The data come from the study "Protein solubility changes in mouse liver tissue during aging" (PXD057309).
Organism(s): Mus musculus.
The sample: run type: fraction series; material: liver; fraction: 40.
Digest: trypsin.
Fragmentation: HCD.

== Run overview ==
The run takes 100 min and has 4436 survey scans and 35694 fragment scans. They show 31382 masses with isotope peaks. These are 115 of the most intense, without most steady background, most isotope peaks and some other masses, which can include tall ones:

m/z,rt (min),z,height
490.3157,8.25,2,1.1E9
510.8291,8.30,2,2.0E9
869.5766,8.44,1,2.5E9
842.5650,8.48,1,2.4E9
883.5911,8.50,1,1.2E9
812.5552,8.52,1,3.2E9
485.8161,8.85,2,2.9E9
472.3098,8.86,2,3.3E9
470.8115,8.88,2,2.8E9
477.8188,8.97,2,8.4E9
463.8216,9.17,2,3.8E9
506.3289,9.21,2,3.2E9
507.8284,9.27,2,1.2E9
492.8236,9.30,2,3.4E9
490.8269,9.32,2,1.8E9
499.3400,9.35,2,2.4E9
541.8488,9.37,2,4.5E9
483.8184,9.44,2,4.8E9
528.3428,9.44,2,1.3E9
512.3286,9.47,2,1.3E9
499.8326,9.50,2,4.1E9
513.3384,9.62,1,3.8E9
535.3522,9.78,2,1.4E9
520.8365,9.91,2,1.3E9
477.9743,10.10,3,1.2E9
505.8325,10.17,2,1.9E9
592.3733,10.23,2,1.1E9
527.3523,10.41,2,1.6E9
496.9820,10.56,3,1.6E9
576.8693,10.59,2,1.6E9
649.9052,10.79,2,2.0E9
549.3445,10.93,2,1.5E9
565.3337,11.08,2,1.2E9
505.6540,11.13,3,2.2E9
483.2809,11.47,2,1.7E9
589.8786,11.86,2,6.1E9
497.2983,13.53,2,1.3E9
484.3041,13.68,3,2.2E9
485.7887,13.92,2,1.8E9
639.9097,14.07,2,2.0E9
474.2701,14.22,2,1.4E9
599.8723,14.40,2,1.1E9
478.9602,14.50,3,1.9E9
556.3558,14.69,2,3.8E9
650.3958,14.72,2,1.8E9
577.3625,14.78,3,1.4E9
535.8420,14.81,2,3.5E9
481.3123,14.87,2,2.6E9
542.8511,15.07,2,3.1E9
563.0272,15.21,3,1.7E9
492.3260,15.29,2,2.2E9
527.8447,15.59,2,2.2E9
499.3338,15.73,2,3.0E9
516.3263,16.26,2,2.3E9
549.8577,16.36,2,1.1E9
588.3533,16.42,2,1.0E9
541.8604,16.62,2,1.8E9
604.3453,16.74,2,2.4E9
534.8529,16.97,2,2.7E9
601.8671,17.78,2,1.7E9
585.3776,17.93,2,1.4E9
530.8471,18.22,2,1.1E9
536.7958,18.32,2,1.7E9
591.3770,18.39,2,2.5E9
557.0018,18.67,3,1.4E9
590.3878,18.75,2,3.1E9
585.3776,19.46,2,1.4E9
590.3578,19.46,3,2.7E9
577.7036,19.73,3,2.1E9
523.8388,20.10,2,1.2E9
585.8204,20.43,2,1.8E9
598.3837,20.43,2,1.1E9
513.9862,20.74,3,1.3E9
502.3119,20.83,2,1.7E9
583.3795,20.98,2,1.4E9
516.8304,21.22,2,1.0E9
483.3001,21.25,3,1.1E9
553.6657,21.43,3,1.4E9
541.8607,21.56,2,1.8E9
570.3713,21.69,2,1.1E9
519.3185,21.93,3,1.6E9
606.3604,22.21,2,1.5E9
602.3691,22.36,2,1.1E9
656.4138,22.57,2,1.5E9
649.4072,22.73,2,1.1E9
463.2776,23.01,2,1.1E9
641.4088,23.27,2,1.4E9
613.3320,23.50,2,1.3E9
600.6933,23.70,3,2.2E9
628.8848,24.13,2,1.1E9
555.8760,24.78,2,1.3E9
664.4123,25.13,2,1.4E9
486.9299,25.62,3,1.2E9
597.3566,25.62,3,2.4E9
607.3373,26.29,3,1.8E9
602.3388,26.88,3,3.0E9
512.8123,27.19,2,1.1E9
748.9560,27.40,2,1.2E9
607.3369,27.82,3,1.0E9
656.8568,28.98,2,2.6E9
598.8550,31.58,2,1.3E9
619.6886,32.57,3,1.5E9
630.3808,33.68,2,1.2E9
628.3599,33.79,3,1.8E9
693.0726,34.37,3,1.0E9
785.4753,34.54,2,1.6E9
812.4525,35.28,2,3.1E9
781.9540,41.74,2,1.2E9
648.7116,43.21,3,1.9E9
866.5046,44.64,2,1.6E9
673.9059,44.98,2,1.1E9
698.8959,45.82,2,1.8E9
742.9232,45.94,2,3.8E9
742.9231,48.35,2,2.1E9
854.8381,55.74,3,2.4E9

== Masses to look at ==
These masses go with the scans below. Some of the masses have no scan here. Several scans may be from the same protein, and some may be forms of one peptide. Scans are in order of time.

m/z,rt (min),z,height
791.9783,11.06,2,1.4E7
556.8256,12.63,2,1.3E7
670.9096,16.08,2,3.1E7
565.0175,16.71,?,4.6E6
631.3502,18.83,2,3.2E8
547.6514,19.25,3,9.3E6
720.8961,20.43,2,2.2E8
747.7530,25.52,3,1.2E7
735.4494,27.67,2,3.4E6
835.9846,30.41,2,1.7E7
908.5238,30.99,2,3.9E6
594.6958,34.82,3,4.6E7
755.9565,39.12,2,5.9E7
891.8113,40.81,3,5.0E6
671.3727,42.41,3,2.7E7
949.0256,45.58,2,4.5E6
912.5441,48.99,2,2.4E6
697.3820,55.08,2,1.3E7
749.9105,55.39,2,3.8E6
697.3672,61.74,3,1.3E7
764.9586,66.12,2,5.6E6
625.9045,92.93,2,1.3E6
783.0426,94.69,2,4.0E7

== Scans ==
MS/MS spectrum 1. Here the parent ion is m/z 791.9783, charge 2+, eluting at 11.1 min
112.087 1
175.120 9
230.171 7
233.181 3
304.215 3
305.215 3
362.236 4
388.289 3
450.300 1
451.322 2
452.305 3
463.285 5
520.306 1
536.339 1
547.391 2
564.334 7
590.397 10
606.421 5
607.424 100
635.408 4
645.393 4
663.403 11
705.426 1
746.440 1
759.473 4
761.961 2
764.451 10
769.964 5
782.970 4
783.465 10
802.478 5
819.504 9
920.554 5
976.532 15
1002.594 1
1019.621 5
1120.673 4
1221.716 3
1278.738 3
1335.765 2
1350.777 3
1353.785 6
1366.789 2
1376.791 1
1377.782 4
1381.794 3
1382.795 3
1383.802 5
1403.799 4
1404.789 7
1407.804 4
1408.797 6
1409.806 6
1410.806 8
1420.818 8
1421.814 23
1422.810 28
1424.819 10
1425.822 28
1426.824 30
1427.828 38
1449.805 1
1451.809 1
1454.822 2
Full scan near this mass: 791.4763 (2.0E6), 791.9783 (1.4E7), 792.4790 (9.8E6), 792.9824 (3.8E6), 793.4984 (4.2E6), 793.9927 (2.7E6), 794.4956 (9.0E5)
Matches:
- [TMTpro]-GTTVTPDK[TMTpro]R (prob. 99%)
From: Proteasomal ubiquitin receptor ADRM1 (Adrm1, Q9JKV1)
Peak labels:
mz,ion
112.09,Imm-R-NH3
175.12,y1+
305.22,tag ion
362.24,b1+
463.29,b2+
536.34,a3+
564.33,b3+
590.40,y2-NH3+
607.42,y2+
635.41,a4+
645.39,b4-H2O+
663.40,b4+
705.43,y3-NH3+
746.44,b5-H2O+
764.45,b5+
782.97,parent-H2O++
783.47,parent-NH3++
802.48,y4-NH3+
819.50,y4+
920.55,y5+
976.53,b7+
1002.59,y6-NH3+
1019.62,y6+
1120.67,y7+
1221.72,y8+

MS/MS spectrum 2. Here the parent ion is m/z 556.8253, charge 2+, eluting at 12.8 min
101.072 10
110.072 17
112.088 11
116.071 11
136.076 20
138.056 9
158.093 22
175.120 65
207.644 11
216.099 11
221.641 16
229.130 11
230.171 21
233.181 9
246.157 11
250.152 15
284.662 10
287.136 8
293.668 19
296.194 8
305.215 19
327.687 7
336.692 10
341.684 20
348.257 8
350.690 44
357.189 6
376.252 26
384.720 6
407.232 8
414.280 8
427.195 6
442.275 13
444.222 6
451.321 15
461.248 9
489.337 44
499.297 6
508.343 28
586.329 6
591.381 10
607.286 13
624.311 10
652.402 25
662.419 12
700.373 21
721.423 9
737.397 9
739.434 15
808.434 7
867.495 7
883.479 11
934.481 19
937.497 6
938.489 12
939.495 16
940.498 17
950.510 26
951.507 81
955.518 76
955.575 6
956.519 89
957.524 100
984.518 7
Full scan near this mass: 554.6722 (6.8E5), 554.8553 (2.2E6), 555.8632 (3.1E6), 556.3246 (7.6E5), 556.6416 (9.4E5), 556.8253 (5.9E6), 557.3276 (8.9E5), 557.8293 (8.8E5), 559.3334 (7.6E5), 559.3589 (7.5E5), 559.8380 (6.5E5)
Matches:
- [TMTpro]-ALYSQAR (prob. 99%)
From: Inter-alpha-trypsin inhibitor heavy chain H2 (Itih2, Q61703)
Peak labels:
mz,ion
101.07,Imm-Q
112.09,Imm-R-NH3
136.08,Imm-Y
158.09,y1-NH3+
175.12,y1+
229.13,y2-NH3+
246.16,y2+
287.14,internal SQA
305.22,tag ion
348.26,a1+
357.19,y3-NH3+
376.25,b1+
444.22,y4-NH3+
461.25,y4+
489.34,b2+
607.29,y5-NH3+
624.31,y5+
652.40,b3+
721.42,b4-H2O+
737.40,y6+
739.43,b4+
867.50,b5+

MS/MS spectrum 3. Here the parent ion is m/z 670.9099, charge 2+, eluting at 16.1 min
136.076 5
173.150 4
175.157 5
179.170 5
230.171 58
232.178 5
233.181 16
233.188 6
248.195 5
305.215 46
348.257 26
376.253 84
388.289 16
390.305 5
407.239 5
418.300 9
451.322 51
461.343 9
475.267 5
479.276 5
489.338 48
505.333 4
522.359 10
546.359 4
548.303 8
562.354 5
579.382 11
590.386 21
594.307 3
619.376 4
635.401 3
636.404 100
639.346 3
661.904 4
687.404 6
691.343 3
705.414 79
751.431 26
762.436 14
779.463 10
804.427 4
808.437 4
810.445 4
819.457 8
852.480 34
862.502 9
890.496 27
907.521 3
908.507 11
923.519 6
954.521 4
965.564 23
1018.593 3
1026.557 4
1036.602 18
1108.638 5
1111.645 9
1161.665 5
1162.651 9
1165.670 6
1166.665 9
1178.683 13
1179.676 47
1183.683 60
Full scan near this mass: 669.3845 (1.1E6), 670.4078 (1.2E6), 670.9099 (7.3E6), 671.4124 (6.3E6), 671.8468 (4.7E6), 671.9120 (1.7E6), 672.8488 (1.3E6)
Matches:
- [TMTpro]-ALTDGQK[TMTpro] (prob. 99%)
From: Guanylate-binding protein 7 (Gbp7, Q91Z40)
Peak labels:
mz,ion
305.22,tag ion
348.26,a1+
376.25,b1+
451.32,y1+
461.34,a2+
489.34,b2+
562.35,y2-NH3+
579.38,y2+
590.39,b3+
619.38,y3-NH3+
636.40,y3+
661.90,parent-H2O++
687.40,b4-H2O+
705.41,b4+
751.43,y4+
762.44,b5+
852.48,y5+
862.50,a6+
890.50,b6+
965.56,y6+

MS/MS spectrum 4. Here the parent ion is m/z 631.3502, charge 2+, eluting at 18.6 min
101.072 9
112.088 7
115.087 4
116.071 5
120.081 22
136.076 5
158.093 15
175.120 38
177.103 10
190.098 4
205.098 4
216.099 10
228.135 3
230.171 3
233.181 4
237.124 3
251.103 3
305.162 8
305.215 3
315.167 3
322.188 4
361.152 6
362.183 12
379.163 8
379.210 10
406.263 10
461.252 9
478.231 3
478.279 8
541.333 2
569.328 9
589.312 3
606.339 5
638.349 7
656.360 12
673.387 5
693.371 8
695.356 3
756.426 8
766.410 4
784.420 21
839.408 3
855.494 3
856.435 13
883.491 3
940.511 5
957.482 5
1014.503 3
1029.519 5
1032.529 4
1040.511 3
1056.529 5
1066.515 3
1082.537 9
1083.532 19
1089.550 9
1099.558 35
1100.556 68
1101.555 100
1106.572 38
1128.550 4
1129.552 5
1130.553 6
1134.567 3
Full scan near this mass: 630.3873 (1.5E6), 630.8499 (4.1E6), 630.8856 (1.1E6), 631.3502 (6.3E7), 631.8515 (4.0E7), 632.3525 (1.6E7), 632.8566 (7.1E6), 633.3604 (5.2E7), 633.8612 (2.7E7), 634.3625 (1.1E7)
Matches:
- [TMTpro]-TYSQVGFR (prob. 99%)
From: Mitochondrial ornithine transporter 1 (Slc25a15, Q9WVD5)
Peak labels:
mz,ion
101.07,Imm-Q
112.09,Imm-R-NH3
120.08,Imm-F
136.08,Imm-Y
158.09,y1-NH3+
175.12,y1+
305.16,y2-NH3+
305.22,tag ion
315.17,internal SQV
322.19,y2+
361.15,internal YSQ-H2O
362.18,y3-NH3+
379.16,internal YSQ
379.21,y3+
406.26,b1+
461.25,y4-NH3+
478.23,internal YSQV
478.28,y4+
541.33,a2+
569.33,b2+
589.31,y5-NH3+
606.34,y5+
638.35,b3-H2O+
656.36,b3+
693.37,y6+
756.43,a4+
766.41,b4-H2O+
784.42,b4+
839.41,y7-NH3+
855.49,a5+
856.44,y7+
883.49,b5+
940.51,b6+

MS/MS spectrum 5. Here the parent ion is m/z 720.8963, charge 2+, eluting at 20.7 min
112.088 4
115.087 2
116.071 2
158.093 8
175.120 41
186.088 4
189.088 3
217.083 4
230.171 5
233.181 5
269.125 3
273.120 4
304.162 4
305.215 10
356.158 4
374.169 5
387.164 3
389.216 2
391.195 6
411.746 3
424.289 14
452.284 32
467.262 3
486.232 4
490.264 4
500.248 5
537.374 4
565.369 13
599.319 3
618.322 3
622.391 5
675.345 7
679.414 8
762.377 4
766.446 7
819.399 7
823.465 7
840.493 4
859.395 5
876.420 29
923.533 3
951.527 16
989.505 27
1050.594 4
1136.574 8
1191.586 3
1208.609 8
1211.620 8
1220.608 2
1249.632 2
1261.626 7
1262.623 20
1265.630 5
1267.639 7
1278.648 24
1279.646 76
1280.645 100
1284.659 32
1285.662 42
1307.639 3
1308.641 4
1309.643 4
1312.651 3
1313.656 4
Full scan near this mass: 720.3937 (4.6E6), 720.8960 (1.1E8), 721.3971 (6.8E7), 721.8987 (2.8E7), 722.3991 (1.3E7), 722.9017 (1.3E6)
Matches:
- [TMTpro]-FIGGSGQVSER (prob. 99%)
From: Amine oxidase [flavin-containing] B (Maob, Q8BW75)
Peak labels:
mz,ion
112.09,Imm-R-NH3
158.09,y1-NH3+
175.12,y1+
273.12,internal SGQ
304.16,y2+
305.22,tag ion
374.17,y3-NH3+
391.20,y3+
424.29,a1+
452.28,b1+
490.26,y4+
537.37,a2+
565.37,b2+
618.32,y5+
622.39,b3+
675.35,y6+
679.41,b4+
762.38,y7+
766.45,b5+
819.40,y8+
823.47,b6+
859.40,y9-NH3+
876.42,y9+
923.53,a7+
951.53,b7+
989.51,y10+
1050.59,b8+
1249.63,b10-NH3+

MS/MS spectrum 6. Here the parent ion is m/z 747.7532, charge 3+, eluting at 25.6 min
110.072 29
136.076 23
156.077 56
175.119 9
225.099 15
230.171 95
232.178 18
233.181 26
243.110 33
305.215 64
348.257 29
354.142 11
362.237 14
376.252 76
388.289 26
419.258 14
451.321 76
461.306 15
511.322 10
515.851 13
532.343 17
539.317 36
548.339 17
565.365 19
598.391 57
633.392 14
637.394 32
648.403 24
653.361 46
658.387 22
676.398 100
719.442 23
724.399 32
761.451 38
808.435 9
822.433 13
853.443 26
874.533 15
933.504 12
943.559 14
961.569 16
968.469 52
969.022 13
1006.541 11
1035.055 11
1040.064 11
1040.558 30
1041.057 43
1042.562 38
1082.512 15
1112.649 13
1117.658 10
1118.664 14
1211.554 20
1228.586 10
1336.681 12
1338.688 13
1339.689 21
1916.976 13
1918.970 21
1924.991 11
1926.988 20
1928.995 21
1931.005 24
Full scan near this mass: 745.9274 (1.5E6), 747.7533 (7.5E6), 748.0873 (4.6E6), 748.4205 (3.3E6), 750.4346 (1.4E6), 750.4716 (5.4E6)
Matches:
- [TMTpro]-AYNAEDNEK[TMTpro]FK[TMTpro] (prob. 99%)
From: CXXC motif containing zinc binding protein (Czib, Q8BHG2)
Peak labels:
mz,ion
136.08,Imm-Y
305.22,tag ion
348.26,a1+
376.25,b1+
451.32,y1+
511.32,a2+
515.85,y3++
539.32,b2+
598.39,y2+
637.39,y5++
653.36,b3+
658.39,internal NEK[TMTpro]-H2O
676.40,internal NEK[TMTpro]
724.40,b4+
822.43,b9++
853.44,b5+
933.50,y10++
968.47,b6+
1082.51,b7+
1211.55,b8+

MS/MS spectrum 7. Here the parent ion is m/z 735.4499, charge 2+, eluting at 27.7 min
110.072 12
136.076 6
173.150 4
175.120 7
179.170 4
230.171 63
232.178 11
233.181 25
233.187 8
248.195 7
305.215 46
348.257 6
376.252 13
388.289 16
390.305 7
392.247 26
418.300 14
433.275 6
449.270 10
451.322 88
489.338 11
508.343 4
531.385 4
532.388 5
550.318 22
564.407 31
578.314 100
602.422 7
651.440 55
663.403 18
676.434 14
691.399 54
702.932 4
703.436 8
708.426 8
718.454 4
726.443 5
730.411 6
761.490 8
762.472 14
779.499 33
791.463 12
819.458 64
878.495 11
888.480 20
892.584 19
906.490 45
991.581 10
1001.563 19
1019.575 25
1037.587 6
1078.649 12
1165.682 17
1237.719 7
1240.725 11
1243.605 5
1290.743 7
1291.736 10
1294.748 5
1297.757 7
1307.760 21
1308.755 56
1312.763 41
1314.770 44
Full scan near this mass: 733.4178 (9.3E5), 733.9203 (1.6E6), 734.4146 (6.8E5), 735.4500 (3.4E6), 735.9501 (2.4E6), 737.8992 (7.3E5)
Matches:
- [TMTpro]-SGEIQSLK[TMTpro] (prob. 99%)
From: Small secreted protein interferon-induced (AW112010, Q3U6J0)
Peak labels:
mz,ion
305.22,tag ion
392.25,b1+
449.27,b2+
451.32,y1+
550.32,a3+
564.41,y2+
578.31,b3+
651.44,y3+
663.40,a4+
691.40,b4+
726.44,parent-H2O++
761.49,y4-H2O+
762.47,y4-NH3+
779.50,y4+
791.46,a5+
819.46,b5+
878.50,a6+
888.48,b6-H2O+
892.58,y5+
906.49,b6+
991.58,a7+
1001.56,b7-H2O+
1019.58,b7+
1078.65,y7+

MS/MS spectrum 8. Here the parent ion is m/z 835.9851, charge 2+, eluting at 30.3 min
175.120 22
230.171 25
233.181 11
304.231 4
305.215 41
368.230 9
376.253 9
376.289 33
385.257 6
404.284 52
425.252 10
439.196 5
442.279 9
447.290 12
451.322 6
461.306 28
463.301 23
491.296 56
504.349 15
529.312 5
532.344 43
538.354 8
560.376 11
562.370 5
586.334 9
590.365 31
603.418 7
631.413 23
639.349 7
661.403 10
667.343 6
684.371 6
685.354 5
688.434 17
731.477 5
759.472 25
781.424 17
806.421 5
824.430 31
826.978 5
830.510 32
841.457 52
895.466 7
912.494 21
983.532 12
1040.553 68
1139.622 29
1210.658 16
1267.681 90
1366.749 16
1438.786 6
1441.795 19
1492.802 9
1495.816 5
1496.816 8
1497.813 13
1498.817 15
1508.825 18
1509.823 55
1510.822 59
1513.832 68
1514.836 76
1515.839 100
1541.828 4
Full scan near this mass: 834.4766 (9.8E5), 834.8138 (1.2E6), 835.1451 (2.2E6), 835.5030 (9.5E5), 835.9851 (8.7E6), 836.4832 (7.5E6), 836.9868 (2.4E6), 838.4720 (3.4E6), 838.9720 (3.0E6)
Matches:
- [TMTpro]-VGAVGAAPGTGSGPLR (prob. 99%)
From: E3 ubiquitin-protein ligase HECTD3 (Hectd3, Q3U487)
Peak labels:
mz,ion
175.12,y1+
305.22,tag ion
368.23,y3-NH3+
376.29,a1+
385.26,y3+
404.28,b1+
425.25,y4-NH3+
442.28,y4+
461.31,b2+
504.35,a3+
529.31,y5+
532.34,b3+
586.33,y6+
603.42,a4+
631.41,b4+
688.43,b5+
731.48,a6+
759.47,b6+
824.43,y9-NH3+
826.98,parent-H2O++
830.51,b7+
841.46,y9+
895.47,y10-NH3+
912.49,y10+
983.53,y11+
1040.55,y12+
1139.62,y13+
1210.66,y14+
1267.68,y15+

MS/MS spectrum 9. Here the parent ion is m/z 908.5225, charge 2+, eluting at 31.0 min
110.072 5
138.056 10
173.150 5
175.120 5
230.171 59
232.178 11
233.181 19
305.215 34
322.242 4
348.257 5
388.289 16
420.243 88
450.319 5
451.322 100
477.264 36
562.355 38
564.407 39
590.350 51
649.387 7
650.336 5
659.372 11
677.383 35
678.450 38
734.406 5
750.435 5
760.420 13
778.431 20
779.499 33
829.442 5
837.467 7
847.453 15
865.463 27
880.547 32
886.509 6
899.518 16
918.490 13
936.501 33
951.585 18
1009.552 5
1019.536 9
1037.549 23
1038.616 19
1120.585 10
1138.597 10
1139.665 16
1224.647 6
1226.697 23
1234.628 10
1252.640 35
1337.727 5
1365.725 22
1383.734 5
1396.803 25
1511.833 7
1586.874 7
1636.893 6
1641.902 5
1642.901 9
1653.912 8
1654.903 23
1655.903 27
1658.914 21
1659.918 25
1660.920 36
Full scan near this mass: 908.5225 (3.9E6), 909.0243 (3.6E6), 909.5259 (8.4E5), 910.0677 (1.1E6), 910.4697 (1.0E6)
Matches:
- [TMTpro]-DGLSTSATTNLK[TMTpro] (prob. 99%)
From: Apolipoprotein B-100 (Apob, E9Q414)
Peak labels:
mz,ion
305.22,tag ion
420.24,b1+
451.32,y1+
477.26,b2+
562.36,a3+
564.41,y2+
590.35,b3+
649.39,a4+
659.37,b4-H2O+
677.38,b4+
678.45,y3+
750.44,a5+
760.42,b5-H2O+
778.43,b5+
779.50,y4+
837.47,a6+
847.45,b6-H2O+
865.46,b6+
880.55,y5+
899.52,parent-H2O++
918.49,b7-H2O+
936.50,b7+
951.59,y6+
1009.55,a8+
1019.54,b8-H2O+
1037.55,b8+
1038.62,y7+
1120.59,b9-H2O+
1138.60,b9+
1139.67,y8+
1224.65,a10+
1226.70,y9+
1234.63,b10-H2O+
1252.64,b10+
1337.73,a11+
1365.73,b11+
1396.80,y11+

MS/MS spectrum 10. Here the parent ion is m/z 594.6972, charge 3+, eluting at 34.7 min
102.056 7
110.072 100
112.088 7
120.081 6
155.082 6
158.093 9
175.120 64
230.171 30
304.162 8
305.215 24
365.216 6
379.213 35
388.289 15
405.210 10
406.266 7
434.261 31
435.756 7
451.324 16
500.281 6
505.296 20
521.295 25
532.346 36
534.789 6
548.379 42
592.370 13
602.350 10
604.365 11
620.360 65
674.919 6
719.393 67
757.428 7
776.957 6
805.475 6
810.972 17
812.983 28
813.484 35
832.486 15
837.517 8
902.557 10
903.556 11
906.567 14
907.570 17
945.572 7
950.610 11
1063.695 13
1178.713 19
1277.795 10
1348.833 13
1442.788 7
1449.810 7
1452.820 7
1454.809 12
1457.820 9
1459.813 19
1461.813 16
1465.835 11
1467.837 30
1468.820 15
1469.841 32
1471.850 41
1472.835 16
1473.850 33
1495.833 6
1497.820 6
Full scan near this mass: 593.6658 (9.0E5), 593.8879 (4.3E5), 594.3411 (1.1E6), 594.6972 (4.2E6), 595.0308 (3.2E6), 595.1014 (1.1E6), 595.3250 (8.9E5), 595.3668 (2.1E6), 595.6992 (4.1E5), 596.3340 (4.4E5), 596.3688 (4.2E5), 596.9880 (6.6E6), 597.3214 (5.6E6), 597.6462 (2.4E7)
Matches:
- [TMTpro]-EAVDILK[TMTpro]TER (prob. 99%)
From: Adenosine deaminase (Ada, P03958)
Peak labels:
mz,ion
102.06,Imm-E
112.09,Imm-R-NH3
158.09,y1-NH3+
175.12,y1+
304.16,y2+
305.22,tag ion
405.21,y3+
406.27,a1+
434.26,b1+
505.30,b2+
532.35,y6++
604.37,b3+
674.92,y9++
719.39,b4+
832.49,b5+
837.52,y4+
945.57,b6+
950.61,y5+
1063.70,y6+
1178.71,y7+
1277.80,y8+
1348.83,y9+

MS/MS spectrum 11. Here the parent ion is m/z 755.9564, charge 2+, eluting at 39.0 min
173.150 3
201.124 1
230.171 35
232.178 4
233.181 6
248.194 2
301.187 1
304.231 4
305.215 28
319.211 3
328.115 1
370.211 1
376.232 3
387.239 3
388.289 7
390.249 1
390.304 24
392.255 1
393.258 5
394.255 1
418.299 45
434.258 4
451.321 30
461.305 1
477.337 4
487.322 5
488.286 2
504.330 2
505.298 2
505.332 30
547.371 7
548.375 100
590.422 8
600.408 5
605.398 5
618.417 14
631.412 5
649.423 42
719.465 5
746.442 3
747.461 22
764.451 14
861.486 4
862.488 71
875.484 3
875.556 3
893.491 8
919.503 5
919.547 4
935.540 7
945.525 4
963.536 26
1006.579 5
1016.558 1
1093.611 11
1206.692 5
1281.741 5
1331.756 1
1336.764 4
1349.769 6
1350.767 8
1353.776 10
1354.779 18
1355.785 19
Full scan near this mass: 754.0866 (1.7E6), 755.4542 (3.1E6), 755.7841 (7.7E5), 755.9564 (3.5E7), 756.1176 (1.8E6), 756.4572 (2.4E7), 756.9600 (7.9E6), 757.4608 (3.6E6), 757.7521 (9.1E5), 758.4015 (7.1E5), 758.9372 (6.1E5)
Matches:
- [TMTpro]-LSLEDTPK[TMTpro] (prob. 99%)
From: Apolipoprotein B-100 (Apob, E9Q414)
Peak labels:
mz,ion
201.12,internal SL
305.22,tag ion
390.30,a1+
418.30,b1+
451.32,y1+
477.34,a2+
487.32,b2-H2O+
505.33,b2+
548.38,y2+
590.42,a3+
600.41,b3-H2O+
618.42,b3+
631.41,y3-H2O+
649.42,y3+
719.47,a4+
746.44,y4-H2O+
747.46,b4+
764.45,y4+
862.49,b5+
875.48,y5-H2O+
893.49,y5+
935.54,a6+
945.53,b6-H2O+
963.54,b6+
1006.58,y6+
1093.61,y7+

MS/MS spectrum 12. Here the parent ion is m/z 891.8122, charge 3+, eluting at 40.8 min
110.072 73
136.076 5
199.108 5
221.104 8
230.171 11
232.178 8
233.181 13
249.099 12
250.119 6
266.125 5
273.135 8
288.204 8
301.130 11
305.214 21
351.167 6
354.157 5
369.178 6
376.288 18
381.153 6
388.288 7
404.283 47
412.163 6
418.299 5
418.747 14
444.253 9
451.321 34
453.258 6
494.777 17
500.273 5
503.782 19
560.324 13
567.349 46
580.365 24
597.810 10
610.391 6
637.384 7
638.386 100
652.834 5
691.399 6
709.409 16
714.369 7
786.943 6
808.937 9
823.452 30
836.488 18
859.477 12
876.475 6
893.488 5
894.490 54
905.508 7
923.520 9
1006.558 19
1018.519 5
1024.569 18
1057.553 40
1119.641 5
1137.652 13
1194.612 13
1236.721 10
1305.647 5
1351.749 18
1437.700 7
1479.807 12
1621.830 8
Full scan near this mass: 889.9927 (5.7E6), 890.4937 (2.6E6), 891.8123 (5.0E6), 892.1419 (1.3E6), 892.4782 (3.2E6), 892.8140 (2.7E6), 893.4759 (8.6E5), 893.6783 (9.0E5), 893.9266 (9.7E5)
Matches:
- [TMTpro]-VYAPTSTLVDQHYANEEK[TMTpro] (prob. 99%)
From: Desmoglein-2 (Dsg2, O55111)
Peak labels:
mz,ion
110.07,Imm-H
136.08,Imm-Y
199.11,internal PT
266.13,internal QH
273.14,internal HY-CO
301.13,internal HY
305.21,tag ion
376.29,a1+
381.15,internal DQH
404.28,b1+
451.32,y1+
500.27,internal PTSTL
567.35,b2+
580.37,y2+
597.81,y7++
610.39,a3+
638.39,b3+
652.83,y8-H2O++
691.40,y3-H2O+
709.41,y3+
808.94,b12++
823.45,y4+
836.49,b5+
876.48,y5-H2O+
894.49,y5+
905.51,b6-H2O+
923.52,b6+
1006.56,b7-H2O+
1018.52,y15++
1024.57,b7+
1057.55,y6+
1119.64,b8-H2O+
1137.65,b8+
1194.61,y7+
1236.72,b9+
1305.65,y8-NH3+
1351.75,b10+
1437.70,y9+
1479.81,b11+

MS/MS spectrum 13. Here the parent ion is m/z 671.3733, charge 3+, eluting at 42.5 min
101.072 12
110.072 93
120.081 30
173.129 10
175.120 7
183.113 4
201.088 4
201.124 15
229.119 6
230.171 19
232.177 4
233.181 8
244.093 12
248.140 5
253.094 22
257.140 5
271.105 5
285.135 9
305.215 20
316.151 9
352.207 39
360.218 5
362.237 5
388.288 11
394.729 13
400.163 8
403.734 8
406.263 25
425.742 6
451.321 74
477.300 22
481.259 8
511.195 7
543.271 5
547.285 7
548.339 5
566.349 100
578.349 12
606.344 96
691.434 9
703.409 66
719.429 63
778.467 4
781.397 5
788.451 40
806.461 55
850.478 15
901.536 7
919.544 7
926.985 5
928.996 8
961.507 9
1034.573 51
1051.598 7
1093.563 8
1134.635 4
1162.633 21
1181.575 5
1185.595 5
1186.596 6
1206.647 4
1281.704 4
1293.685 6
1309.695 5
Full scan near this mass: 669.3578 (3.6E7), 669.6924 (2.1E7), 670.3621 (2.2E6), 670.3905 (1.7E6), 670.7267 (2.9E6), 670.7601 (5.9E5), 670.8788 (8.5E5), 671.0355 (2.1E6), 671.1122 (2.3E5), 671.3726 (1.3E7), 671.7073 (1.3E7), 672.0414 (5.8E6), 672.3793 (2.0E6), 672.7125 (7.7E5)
Matches:
- [TMTpro]-TAELSLDQFHDK[TMTpro] (prob. 99%)
From: Calnexin (Canx, P35564)
Peak labels:
mz,ion
101.07,Imm-Q
110.07,Imm-H
120.08,Imm-F
173.13,internal LS-CO
183.11,internal LS-H2O
201.09,internal AE
201.12,internal LS
229.12,internal LD
244.09,internal DQ
253.09,internal HD
257.14,internal FH-CO
285.14,internal FH
305.22,tag ion
316.15,internal SLD
352.21,y3++
400.16,internal FHD
406.26,b1+
425.74,y4++
451.32,y1+
477.30,b2+
481.26,y5-NH3++
547.29,y6++
548.34,y2-H2O+
566.35,y2+
578.35,a3+
606.34,b3+
691.43,a4+
703.41,y3+
719.43,b4+
778.47,a5+
781.40,b11++
788.45,b5-H2O+
806.46,b5+
850.48,y4+
901.54,b6-H2O+
919.54,b6+
961.51,y5-NH3+
1034.57,b7+
1093.56,y6+
1134.64,a8+
1162.63,b8+
1206.65,y7+
1281.70,a9+
1293.69,y8+
1309.70,b9+

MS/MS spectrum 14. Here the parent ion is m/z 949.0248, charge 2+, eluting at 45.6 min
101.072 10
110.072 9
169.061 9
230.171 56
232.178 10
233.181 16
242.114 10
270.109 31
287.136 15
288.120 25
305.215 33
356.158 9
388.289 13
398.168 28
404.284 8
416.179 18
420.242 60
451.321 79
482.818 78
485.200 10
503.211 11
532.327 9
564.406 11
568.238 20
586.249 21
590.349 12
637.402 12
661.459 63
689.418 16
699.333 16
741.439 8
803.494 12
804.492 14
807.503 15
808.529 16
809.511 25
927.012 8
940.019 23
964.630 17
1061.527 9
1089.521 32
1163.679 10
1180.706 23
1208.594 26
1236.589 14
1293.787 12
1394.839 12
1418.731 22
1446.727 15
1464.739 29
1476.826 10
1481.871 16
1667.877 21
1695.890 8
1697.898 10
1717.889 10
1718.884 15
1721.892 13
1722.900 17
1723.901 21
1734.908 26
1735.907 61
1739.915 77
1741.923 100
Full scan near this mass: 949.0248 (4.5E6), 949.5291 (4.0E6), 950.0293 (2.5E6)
Matches:
- [Acetyl]-SGTQSTITDRFPLK[TMTpro] (prob. 99%)
From: Rho guanine nucleotide exchange factor 12 (Arhgef12, Q8R4H2)
Peak labels:
mz,ion
101.07,Imm-Q
169.06,b2-H2O+
270.11,b3-H2O+
287.14,internal GTQ
288.12,b3+
305.22,tag ion
398.17,b4-H2O+
416.18,b4+
451.32,y1+
485.20,b5-H2O+
503.21,b5+
564.41,y2+
586.25,b6-H2O+
661.46,y3+
699.33,b7-H2O+
741.44,y10++
808.53,y4+
940.02,parent-H2O++
964.63,y5+
1061.53,a10+
1089.52,b10+
1163.68,y7-NH3+
1180.71,y7+
1208.59,a11+
1236.59,b11+
1293.79,y8+
1394.84,y9+
1418.73,a13+
1446.73,b13+
1481.87,y10+

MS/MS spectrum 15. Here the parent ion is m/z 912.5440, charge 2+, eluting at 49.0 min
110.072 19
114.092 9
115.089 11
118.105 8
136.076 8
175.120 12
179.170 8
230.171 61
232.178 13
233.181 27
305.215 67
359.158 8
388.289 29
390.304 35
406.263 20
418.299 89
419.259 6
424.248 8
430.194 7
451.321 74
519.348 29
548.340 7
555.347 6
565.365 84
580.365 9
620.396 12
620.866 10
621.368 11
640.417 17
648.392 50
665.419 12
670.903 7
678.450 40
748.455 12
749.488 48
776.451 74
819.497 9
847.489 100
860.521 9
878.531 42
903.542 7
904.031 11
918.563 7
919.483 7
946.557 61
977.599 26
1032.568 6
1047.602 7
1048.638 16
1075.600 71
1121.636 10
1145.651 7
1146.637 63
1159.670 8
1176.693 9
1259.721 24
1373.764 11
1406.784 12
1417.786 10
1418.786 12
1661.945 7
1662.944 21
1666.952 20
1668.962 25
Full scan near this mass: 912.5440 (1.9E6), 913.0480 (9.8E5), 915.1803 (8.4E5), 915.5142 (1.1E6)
Matches:
- [TMTpro]-LTEQAVEAINK[TMTpro] (prob. 99%)
From: Serine/threonine-protein phosphatase CPPED1 (Cpped1, Q8BFS6)
Peak labels:
mz,ion
305.22,tag ion
359.16,internal TEQ
390.30,a1+
418.30,b1+
430.19,internal TEQA
451.32,y1+
519.35,b2+
548.34,y2-NH3+
565.37,y2+
620.40,a3+
648.39,b3+
678.45,y3+
748.46,a4+
749.49,y4+
776.45,b4+
819.50,a5+
847.49,b5+
860.52,y5-H2O+
878.53,y5+
903.54,parent-H2O++
904.03,parent-NH3++
918.56,a6+
946.56,b6+
977.60,y6+
1047.60,a7+
1048.64,y7+
1075.60,b7+
1146.64,b8+
1159.67,y8-NH3+
1176.69,y8+
1259.72,b9+
1373.76,b10+
1406.78,y10+

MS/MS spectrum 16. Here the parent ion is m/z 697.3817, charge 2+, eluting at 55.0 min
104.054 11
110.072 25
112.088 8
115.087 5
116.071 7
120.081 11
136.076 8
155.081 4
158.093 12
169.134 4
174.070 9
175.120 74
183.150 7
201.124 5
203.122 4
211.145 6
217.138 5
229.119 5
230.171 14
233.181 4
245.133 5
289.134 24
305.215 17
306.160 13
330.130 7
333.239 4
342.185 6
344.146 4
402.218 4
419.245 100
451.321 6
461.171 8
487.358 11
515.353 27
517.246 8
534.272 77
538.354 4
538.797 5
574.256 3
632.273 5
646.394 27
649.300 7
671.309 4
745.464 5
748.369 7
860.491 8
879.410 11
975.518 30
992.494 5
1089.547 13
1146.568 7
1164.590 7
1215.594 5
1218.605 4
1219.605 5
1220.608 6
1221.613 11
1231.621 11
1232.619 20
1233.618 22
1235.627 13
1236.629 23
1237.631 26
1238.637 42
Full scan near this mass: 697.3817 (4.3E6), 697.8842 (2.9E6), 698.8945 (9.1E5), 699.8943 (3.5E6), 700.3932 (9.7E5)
Matches:
- [TMTpro]-PIMVDDIMR (prob. 99%)
From: Protein C19orf12 homolog (Q8WUR0)
Peak labels:
mz,ion
104.05,Imm-M
112.09,Imm-R-NH3
158.09,y1-NH3+
175.12,y1+
201.12,internal DI-CO
217.14,internal IM-CO
229.12,internal DI
245.13,internal IM
289.13,y2-NH3+
305.22,tag ion
306.16,y2+
330.13,internal VDD
344.15,internal DDI
402.22,y3-NH3+
419.25,y3+
461.17,internal MVDD
487.36,a2+
515.35,b2+
517.25,y4-NH3+
534.27,y4+
632.27,y5-NH3+
646.39,b3+
649.30,y5+
745.46,b4+
748.37,y6+
860.49,b5+
879.41,y7+
975.52,b6+
992.49,y8+

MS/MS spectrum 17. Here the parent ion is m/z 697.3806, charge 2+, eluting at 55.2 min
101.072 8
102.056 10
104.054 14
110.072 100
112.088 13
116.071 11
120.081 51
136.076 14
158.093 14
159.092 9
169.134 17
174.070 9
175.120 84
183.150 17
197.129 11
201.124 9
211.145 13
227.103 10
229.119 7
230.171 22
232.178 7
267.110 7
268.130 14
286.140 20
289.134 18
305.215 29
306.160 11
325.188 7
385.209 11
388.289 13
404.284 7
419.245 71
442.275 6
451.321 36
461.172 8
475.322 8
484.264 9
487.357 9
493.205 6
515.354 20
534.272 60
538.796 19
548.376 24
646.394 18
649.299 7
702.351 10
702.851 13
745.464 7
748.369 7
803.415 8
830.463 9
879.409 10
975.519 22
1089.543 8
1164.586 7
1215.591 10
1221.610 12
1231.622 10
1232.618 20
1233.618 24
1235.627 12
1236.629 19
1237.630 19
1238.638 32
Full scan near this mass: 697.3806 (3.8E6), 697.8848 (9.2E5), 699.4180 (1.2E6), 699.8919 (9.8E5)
The same precursor as scan 16 and at about the same time. The peaks in common include that scan's b6+, y1+, y2+, y3+, y4+, y5+, y6+ and y7+.
Matches:
- [TMTpro]-PIMVDDIMR (prob. 99%)
From: Protein C19orf12 homolog (Q8WUR0)
Peak labels:
mz,ion
104.05,Imm-M
112.09,Imm-R-NH3
158.09,y1-NH3+
175.12,y1+
289.13,y2-NH3+
305.22,tag ion
306.16,y2+
419.25,y3+
461.17,internal MVDD
487.36,a2+
515.35,b2+
534.27,y4+
646.39,b3+
649.30,y5+
745.46,b4+
748.37,y6+
879.41,y7+
975.52,b6+

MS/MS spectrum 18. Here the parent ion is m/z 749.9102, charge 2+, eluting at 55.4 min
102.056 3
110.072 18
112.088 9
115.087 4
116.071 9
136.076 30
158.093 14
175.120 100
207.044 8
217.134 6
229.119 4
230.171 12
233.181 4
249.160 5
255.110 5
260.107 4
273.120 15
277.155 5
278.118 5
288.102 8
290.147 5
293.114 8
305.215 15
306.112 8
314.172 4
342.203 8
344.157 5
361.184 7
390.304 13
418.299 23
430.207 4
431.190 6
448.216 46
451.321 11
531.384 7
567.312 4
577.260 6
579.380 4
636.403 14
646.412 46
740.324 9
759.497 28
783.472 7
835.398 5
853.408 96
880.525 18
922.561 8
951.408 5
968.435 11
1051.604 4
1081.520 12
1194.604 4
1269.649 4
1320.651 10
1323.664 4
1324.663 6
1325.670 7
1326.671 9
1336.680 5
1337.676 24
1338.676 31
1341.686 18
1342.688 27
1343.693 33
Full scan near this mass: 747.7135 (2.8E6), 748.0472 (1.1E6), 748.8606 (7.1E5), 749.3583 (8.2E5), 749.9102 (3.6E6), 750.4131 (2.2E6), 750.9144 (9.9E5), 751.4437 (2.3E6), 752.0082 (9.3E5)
Matches:
- [TMTpro]-LLDLYESADR (prob. 99%)
From: Superkiller complex protein 3 (Skic3, F8VPK0)
Peak labels:
mz,ion
102.06,Imm-E
112.09,Imm-R-NH3
136.08,Imm-Y
158.09,y1-NH3+
175.12,y1+
229.12,internal LD
249.16,internal LY-CO
273.12,y2-NH3+
277.16,internal LY
290.15,y2+
293.11,internal YE
305.22,tag ion
342.20,internal LDL
344.16,y3-NH3+
361.18,y3+
390.30,a1+
418.30,b1+
430.21,y4-H2O+
431.19,y4-NH3+
448.22,y4+
531.38,b2+
577.26,y5+
646.41,b3+
740.32,y6+
759.50,b4+
835.40,y7-H2O+
853.41,y7+
922.56,b5+
951.41,y8-NH3+
968.44,y8+
1051.60,b6+
1081.52,y9+

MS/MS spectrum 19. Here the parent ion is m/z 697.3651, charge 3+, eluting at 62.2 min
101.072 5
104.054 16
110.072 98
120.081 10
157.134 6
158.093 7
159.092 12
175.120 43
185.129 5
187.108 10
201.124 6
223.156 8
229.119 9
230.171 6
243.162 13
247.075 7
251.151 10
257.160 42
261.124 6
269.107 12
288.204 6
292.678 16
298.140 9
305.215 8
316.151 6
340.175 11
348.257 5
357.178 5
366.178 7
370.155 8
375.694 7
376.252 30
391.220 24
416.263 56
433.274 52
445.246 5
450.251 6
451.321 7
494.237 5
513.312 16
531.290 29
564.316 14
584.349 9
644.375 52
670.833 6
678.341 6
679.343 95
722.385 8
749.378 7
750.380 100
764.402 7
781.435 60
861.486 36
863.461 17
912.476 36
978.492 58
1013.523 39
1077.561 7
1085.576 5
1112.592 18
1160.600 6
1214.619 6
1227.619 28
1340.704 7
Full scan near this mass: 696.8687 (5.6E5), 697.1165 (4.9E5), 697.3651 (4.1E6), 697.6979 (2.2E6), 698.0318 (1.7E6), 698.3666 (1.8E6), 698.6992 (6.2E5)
Matches:
- [TMTpro]-QMDAIDVTMHLDQLR (prob. 99%)
From: Apolipoprotein B-100 (Apob, E9Q414)
Peak labels:
mz,ion
101.07,Imm-Q
104.05,Imm-M
110.07,Imm-H
157.13,internal AI-CO
158.09,y1-NH3+
175.12,y1+
185.13,internal AI
201.12,internal VT
223.16,internal HL-CO
229.12,internal ID
247.08,internal MD
251.15,internal HL
269.11,internal MH
288.20,y2+
298.14,internal DVT-H2O
305.22,tag ion
316.15,internal DVT
357.18,internal LDQ
366.18,internal HLD
370.16,internal TMH
391.22,y6++
416.26,y3+
433.27,b1+
494.24,internal HLDQ
531.29,y4+
564.32,b2+
644.38,y5+
679.34,b3+
722.39,a4+
750.38,b4+
764.40,y6-NH3+
781.44,y6+
863.46,b5+
912.48,y7+
978.49,b6+
1013.52,y8+
1077.56,b7+
1112.59,y9+
1160.60,b8-H2O+
1227.62,y10+
1340.70,y11+

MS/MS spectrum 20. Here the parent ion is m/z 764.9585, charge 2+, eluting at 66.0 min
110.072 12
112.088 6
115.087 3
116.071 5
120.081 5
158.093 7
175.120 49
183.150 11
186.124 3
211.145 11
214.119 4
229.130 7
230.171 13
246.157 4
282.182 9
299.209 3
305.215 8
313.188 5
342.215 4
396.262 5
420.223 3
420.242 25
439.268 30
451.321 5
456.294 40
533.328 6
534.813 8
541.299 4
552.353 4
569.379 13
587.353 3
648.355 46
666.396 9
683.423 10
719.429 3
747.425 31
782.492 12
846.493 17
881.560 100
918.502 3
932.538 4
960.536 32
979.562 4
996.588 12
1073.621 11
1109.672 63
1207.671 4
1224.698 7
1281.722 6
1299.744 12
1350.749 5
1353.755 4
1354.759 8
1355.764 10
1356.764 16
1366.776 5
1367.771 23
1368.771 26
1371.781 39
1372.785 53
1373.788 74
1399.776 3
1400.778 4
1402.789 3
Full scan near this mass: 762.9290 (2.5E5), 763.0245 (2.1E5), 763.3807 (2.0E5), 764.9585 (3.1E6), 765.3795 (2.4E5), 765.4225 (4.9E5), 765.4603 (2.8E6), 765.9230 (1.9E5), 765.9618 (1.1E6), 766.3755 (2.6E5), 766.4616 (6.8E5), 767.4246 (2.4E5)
Matches:
- [TMTpro]-DLDVVNIPLAR (prob. 99%)
From: Apolipoprotein B-100 (Apob, E9Q414)
Peak labels:
mz,ion
112.09,Imm-R-NH3
158.09,y1-NH3+
175.12,y1+
183.15,internal IP-CO
186.12,internal VN-CO
211.15,internal IP
214.12,internal VN
229.13,y2-NH3+
246.16,y2+
282.18,internal PLA
305.22,tag ion
313.19,internal VVN
342.22,y6++
420.24,b1+
439.27,y4-NH3+
456.29,y4+
533.33,b2+
552.35,y5-NH3+
569.38,y5+
648.36,b3+
666.40,y6-NH3+
683.42,y6+
719.43,a4+
747.43,b4+
782.49,y7+
846.49,b5+
881.56,y8+
932.54,a6+
960.54,b6+
979.56,y9-NH3+
996.59,y9+
1073.62,b7+
1109.67,y10+

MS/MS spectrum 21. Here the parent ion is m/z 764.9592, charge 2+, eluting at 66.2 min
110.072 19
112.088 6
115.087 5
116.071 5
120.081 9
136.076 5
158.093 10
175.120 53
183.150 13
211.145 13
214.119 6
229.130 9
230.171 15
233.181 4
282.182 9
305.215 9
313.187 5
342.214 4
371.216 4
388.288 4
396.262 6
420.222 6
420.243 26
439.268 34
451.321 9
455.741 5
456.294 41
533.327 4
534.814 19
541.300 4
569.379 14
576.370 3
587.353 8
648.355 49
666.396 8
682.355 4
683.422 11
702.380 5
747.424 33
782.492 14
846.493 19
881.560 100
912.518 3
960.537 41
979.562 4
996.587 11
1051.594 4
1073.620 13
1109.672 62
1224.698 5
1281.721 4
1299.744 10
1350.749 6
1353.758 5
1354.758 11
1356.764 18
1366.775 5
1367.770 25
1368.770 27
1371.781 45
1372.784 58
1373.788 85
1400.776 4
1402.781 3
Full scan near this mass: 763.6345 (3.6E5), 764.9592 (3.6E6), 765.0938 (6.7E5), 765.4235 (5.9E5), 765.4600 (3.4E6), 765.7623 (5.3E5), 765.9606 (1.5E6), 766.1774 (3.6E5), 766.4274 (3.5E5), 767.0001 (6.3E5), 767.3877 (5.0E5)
The same precursor as scan 20 and at about the same time. Shared peaks include scan 20's y4+, y5+, y6+, y6++, y7+, y8+, y9+ and y10+.
Matches:
- [TMTpro]-DLDVVNIPLAR (prob. 99%)
From: Apolipoprotein B-100 (Apob, E9Q414)
Peak labels:
mz,ion
112.09,Imm-R-NH3
158.09,y1-NH3+
175.12,y1+
183.15,internal IP-CO
211.15,internal IP
214.12,internal VN
229.13,y2-NH3+
282.18,internal PLA
305.22,tag ion
313.19,internal VVN
342.21,y6++
420.24,b1+
439.27,y4-NH3+
456.29,y4+
533.33,b2+
569.38,y5+
648.36,b3+
666.40,y6-NH3+
683.42,y6+
747.42,b4+
782.49,y7+
846.49,b5+
881.56,y8+
960.54,b6+
979.56,y9-NH3+
996.59,y9+
1073.62,b7+
1109.67,y10+

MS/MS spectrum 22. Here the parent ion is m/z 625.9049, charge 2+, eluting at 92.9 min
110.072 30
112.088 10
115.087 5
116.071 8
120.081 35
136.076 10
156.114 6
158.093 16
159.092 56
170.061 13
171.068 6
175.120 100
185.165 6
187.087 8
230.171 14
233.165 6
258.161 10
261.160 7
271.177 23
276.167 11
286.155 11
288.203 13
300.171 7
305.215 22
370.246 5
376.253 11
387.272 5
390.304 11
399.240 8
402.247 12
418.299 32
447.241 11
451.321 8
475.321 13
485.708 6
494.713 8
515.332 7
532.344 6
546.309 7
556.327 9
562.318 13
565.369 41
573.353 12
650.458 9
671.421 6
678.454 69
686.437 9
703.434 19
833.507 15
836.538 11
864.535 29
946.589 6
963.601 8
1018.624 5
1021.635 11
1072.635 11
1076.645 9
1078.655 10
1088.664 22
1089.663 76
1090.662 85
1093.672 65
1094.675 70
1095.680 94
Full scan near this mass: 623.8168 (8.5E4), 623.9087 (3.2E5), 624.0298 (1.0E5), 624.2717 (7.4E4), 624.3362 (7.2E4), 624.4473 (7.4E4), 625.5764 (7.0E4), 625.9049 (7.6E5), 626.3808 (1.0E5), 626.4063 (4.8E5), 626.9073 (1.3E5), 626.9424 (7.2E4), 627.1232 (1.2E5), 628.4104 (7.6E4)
Matches:
- [TMTpro]-LFIWVLR (prob. 99%)
From: GDP-L-fucose synthase (Gfus, P23591)
Peak labels:
mz,ion
112.09,Imm-R-NH3
120.08,Imm-F
158.09,y1-NH3+
159.09,Imm-W
175.12,y1+
271.18,y2-NH3+
288.20,y2+
305.22,tag ion
370.25,y3-NH3+
387.27,y3+
390.30,a1+
399.24,internal IWV
418.30,b1+
447.24,internal FIW
546.31,internal FIWV
556.33,y4-NH3+
565.37,b2+
573.35,y4+
650.46,a3+
678.45,b3+
686.44,y5+
833.51,y6+
836.54,a4+
864.54,b4+
963.60,b5+

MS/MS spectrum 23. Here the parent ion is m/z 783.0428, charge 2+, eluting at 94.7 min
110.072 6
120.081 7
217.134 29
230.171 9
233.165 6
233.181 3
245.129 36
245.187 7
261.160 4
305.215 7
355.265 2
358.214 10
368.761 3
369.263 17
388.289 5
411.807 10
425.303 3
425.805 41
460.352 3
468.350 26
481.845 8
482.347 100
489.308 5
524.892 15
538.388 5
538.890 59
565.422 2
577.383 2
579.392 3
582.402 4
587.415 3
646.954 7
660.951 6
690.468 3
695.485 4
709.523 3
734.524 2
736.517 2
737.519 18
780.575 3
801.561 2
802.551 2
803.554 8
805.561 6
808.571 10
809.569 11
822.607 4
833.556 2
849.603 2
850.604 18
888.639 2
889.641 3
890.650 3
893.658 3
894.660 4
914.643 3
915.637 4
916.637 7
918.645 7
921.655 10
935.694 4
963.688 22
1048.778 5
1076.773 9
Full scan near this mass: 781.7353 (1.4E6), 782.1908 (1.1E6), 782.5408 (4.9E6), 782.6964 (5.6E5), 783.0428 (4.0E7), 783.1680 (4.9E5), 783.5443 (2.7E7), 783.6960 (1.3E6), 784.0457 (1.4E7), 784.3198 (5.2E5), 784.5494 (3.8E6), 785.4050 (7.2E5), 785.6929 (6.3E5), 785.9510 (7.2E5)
Matches:
- [TMTpro]-K[TMTpro]ILIPFLL (prob. 98%)
From: 3-oxo-5-alpha-steroid 4-dehydrogenase 1 (Srd5a1, Q68FF9)
Peak labels:
mz,ion
120.08,Imm-F
245.19,y2+
305.22,tag ion
358.21,internal IPF
489.31,y4+
538.89,b4++
587.42,b5++
660.95,b6++
709.52,a1+
737.52,b1+
822.61,a2+
850.60,b2+
935.69,a3+
963.69,b3+
1048.78,a4+
1076.77,b4+

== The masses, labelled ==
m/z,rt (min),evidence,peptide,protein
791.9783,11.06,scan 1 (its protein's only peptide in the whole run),[TMTpro]-GTTVTPDK[TMTpro]R,Adrm1 (rests on one peptide)
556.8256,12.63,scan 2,[TMTpro]-ALYSQAR,Itih2
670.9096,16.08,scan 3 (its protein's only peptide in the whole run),[TMTpro]-ALTDGQK[TMTpro],Gbp7 (rests on one peptide)
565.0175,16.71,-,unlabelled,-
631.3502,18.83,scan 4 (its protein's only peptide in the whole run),[TMTpro]-TYSQVGFR,Slc25a15 (rests on one peptide)
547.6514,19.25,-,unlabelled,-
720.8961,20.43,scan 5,[TMTpro]-FIGGSGQVSER,Maob
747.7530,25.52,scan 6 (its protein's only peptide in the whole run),[TMTpro]-AYNAEDNEK[TMTpro]FK[TMTpro],Czib (rests on one peptide)
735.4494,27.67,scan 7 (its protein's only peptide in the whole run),[TMTpro]-SGEIQSLK[TMTpro],Small secreted protein interferon-induced (Q3U6J0) (rests on one peptide)
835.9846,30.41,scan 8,[TMTpro]-VGAVGAAPGTGSGPLR,Hectd3
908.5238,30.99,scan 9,[TMTpro]-DGLSTSATTNLK[TMTpro],Apob
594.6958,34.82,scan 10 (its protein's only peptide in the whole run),[TMTpro]-EAVDILK[TMTpro]TER,Ada (rests on one peptide)
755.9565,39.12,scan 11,[TMTpro]-LSLEDTPK[TMTpro],Apob
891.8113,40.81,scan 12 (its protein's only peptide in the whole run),[TMTpro]-VYAPTSTLVDQHYANEEK[TMTpro],Dsg2 (rests on one peptide)
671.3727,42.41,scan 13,[TMTpro]-TAELSLDQFHDK[TMTpro],Canx
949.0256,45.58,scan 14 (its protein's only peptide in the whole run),[Acetyl]-SGTQSTITDRFPLK[TMTpro],Arhgef12 (rests on one peptide)
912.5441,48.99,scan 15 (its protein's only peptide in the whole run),[TMTpro]-LTEQAVEAINK[TMTpro],Cpped1 (rests on one peptide)
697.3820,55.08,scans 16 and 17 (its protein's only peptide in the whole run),[TMTpro]-PIMVDDIMR,Protein C19orf12 homolog (Q8WUR0) (rests on one peptide)
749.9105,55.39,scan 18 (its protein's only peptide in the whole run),[TMTpro]-LLDLYESADR,Skic3 (rests on one peptide)
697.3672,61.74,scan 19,[TMTpro]-QMDAIDVTMHLDQLR,Apob
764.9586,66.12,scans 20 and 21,[TMTpro]-DLDVVNIPLAR,Apob
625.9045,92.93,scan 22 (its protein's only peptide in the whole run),[TMTpro]-LFIWVLR,Gfus (rests on one peptide)
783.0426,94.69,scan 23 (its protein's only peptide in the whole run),[TMTpro]-K[TMTpro]ILIPFLL,Srd5a1 (rests on one peptide)

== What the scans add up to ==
- Scans 9, 11, 19, 20 and 21: 4 peptides of Apolipoprotein B-100 (Apob, E9Q414). These scans cover residues 286-293, 1650-1661, 2287-2301 and 2689-2699 of its 4505 residues.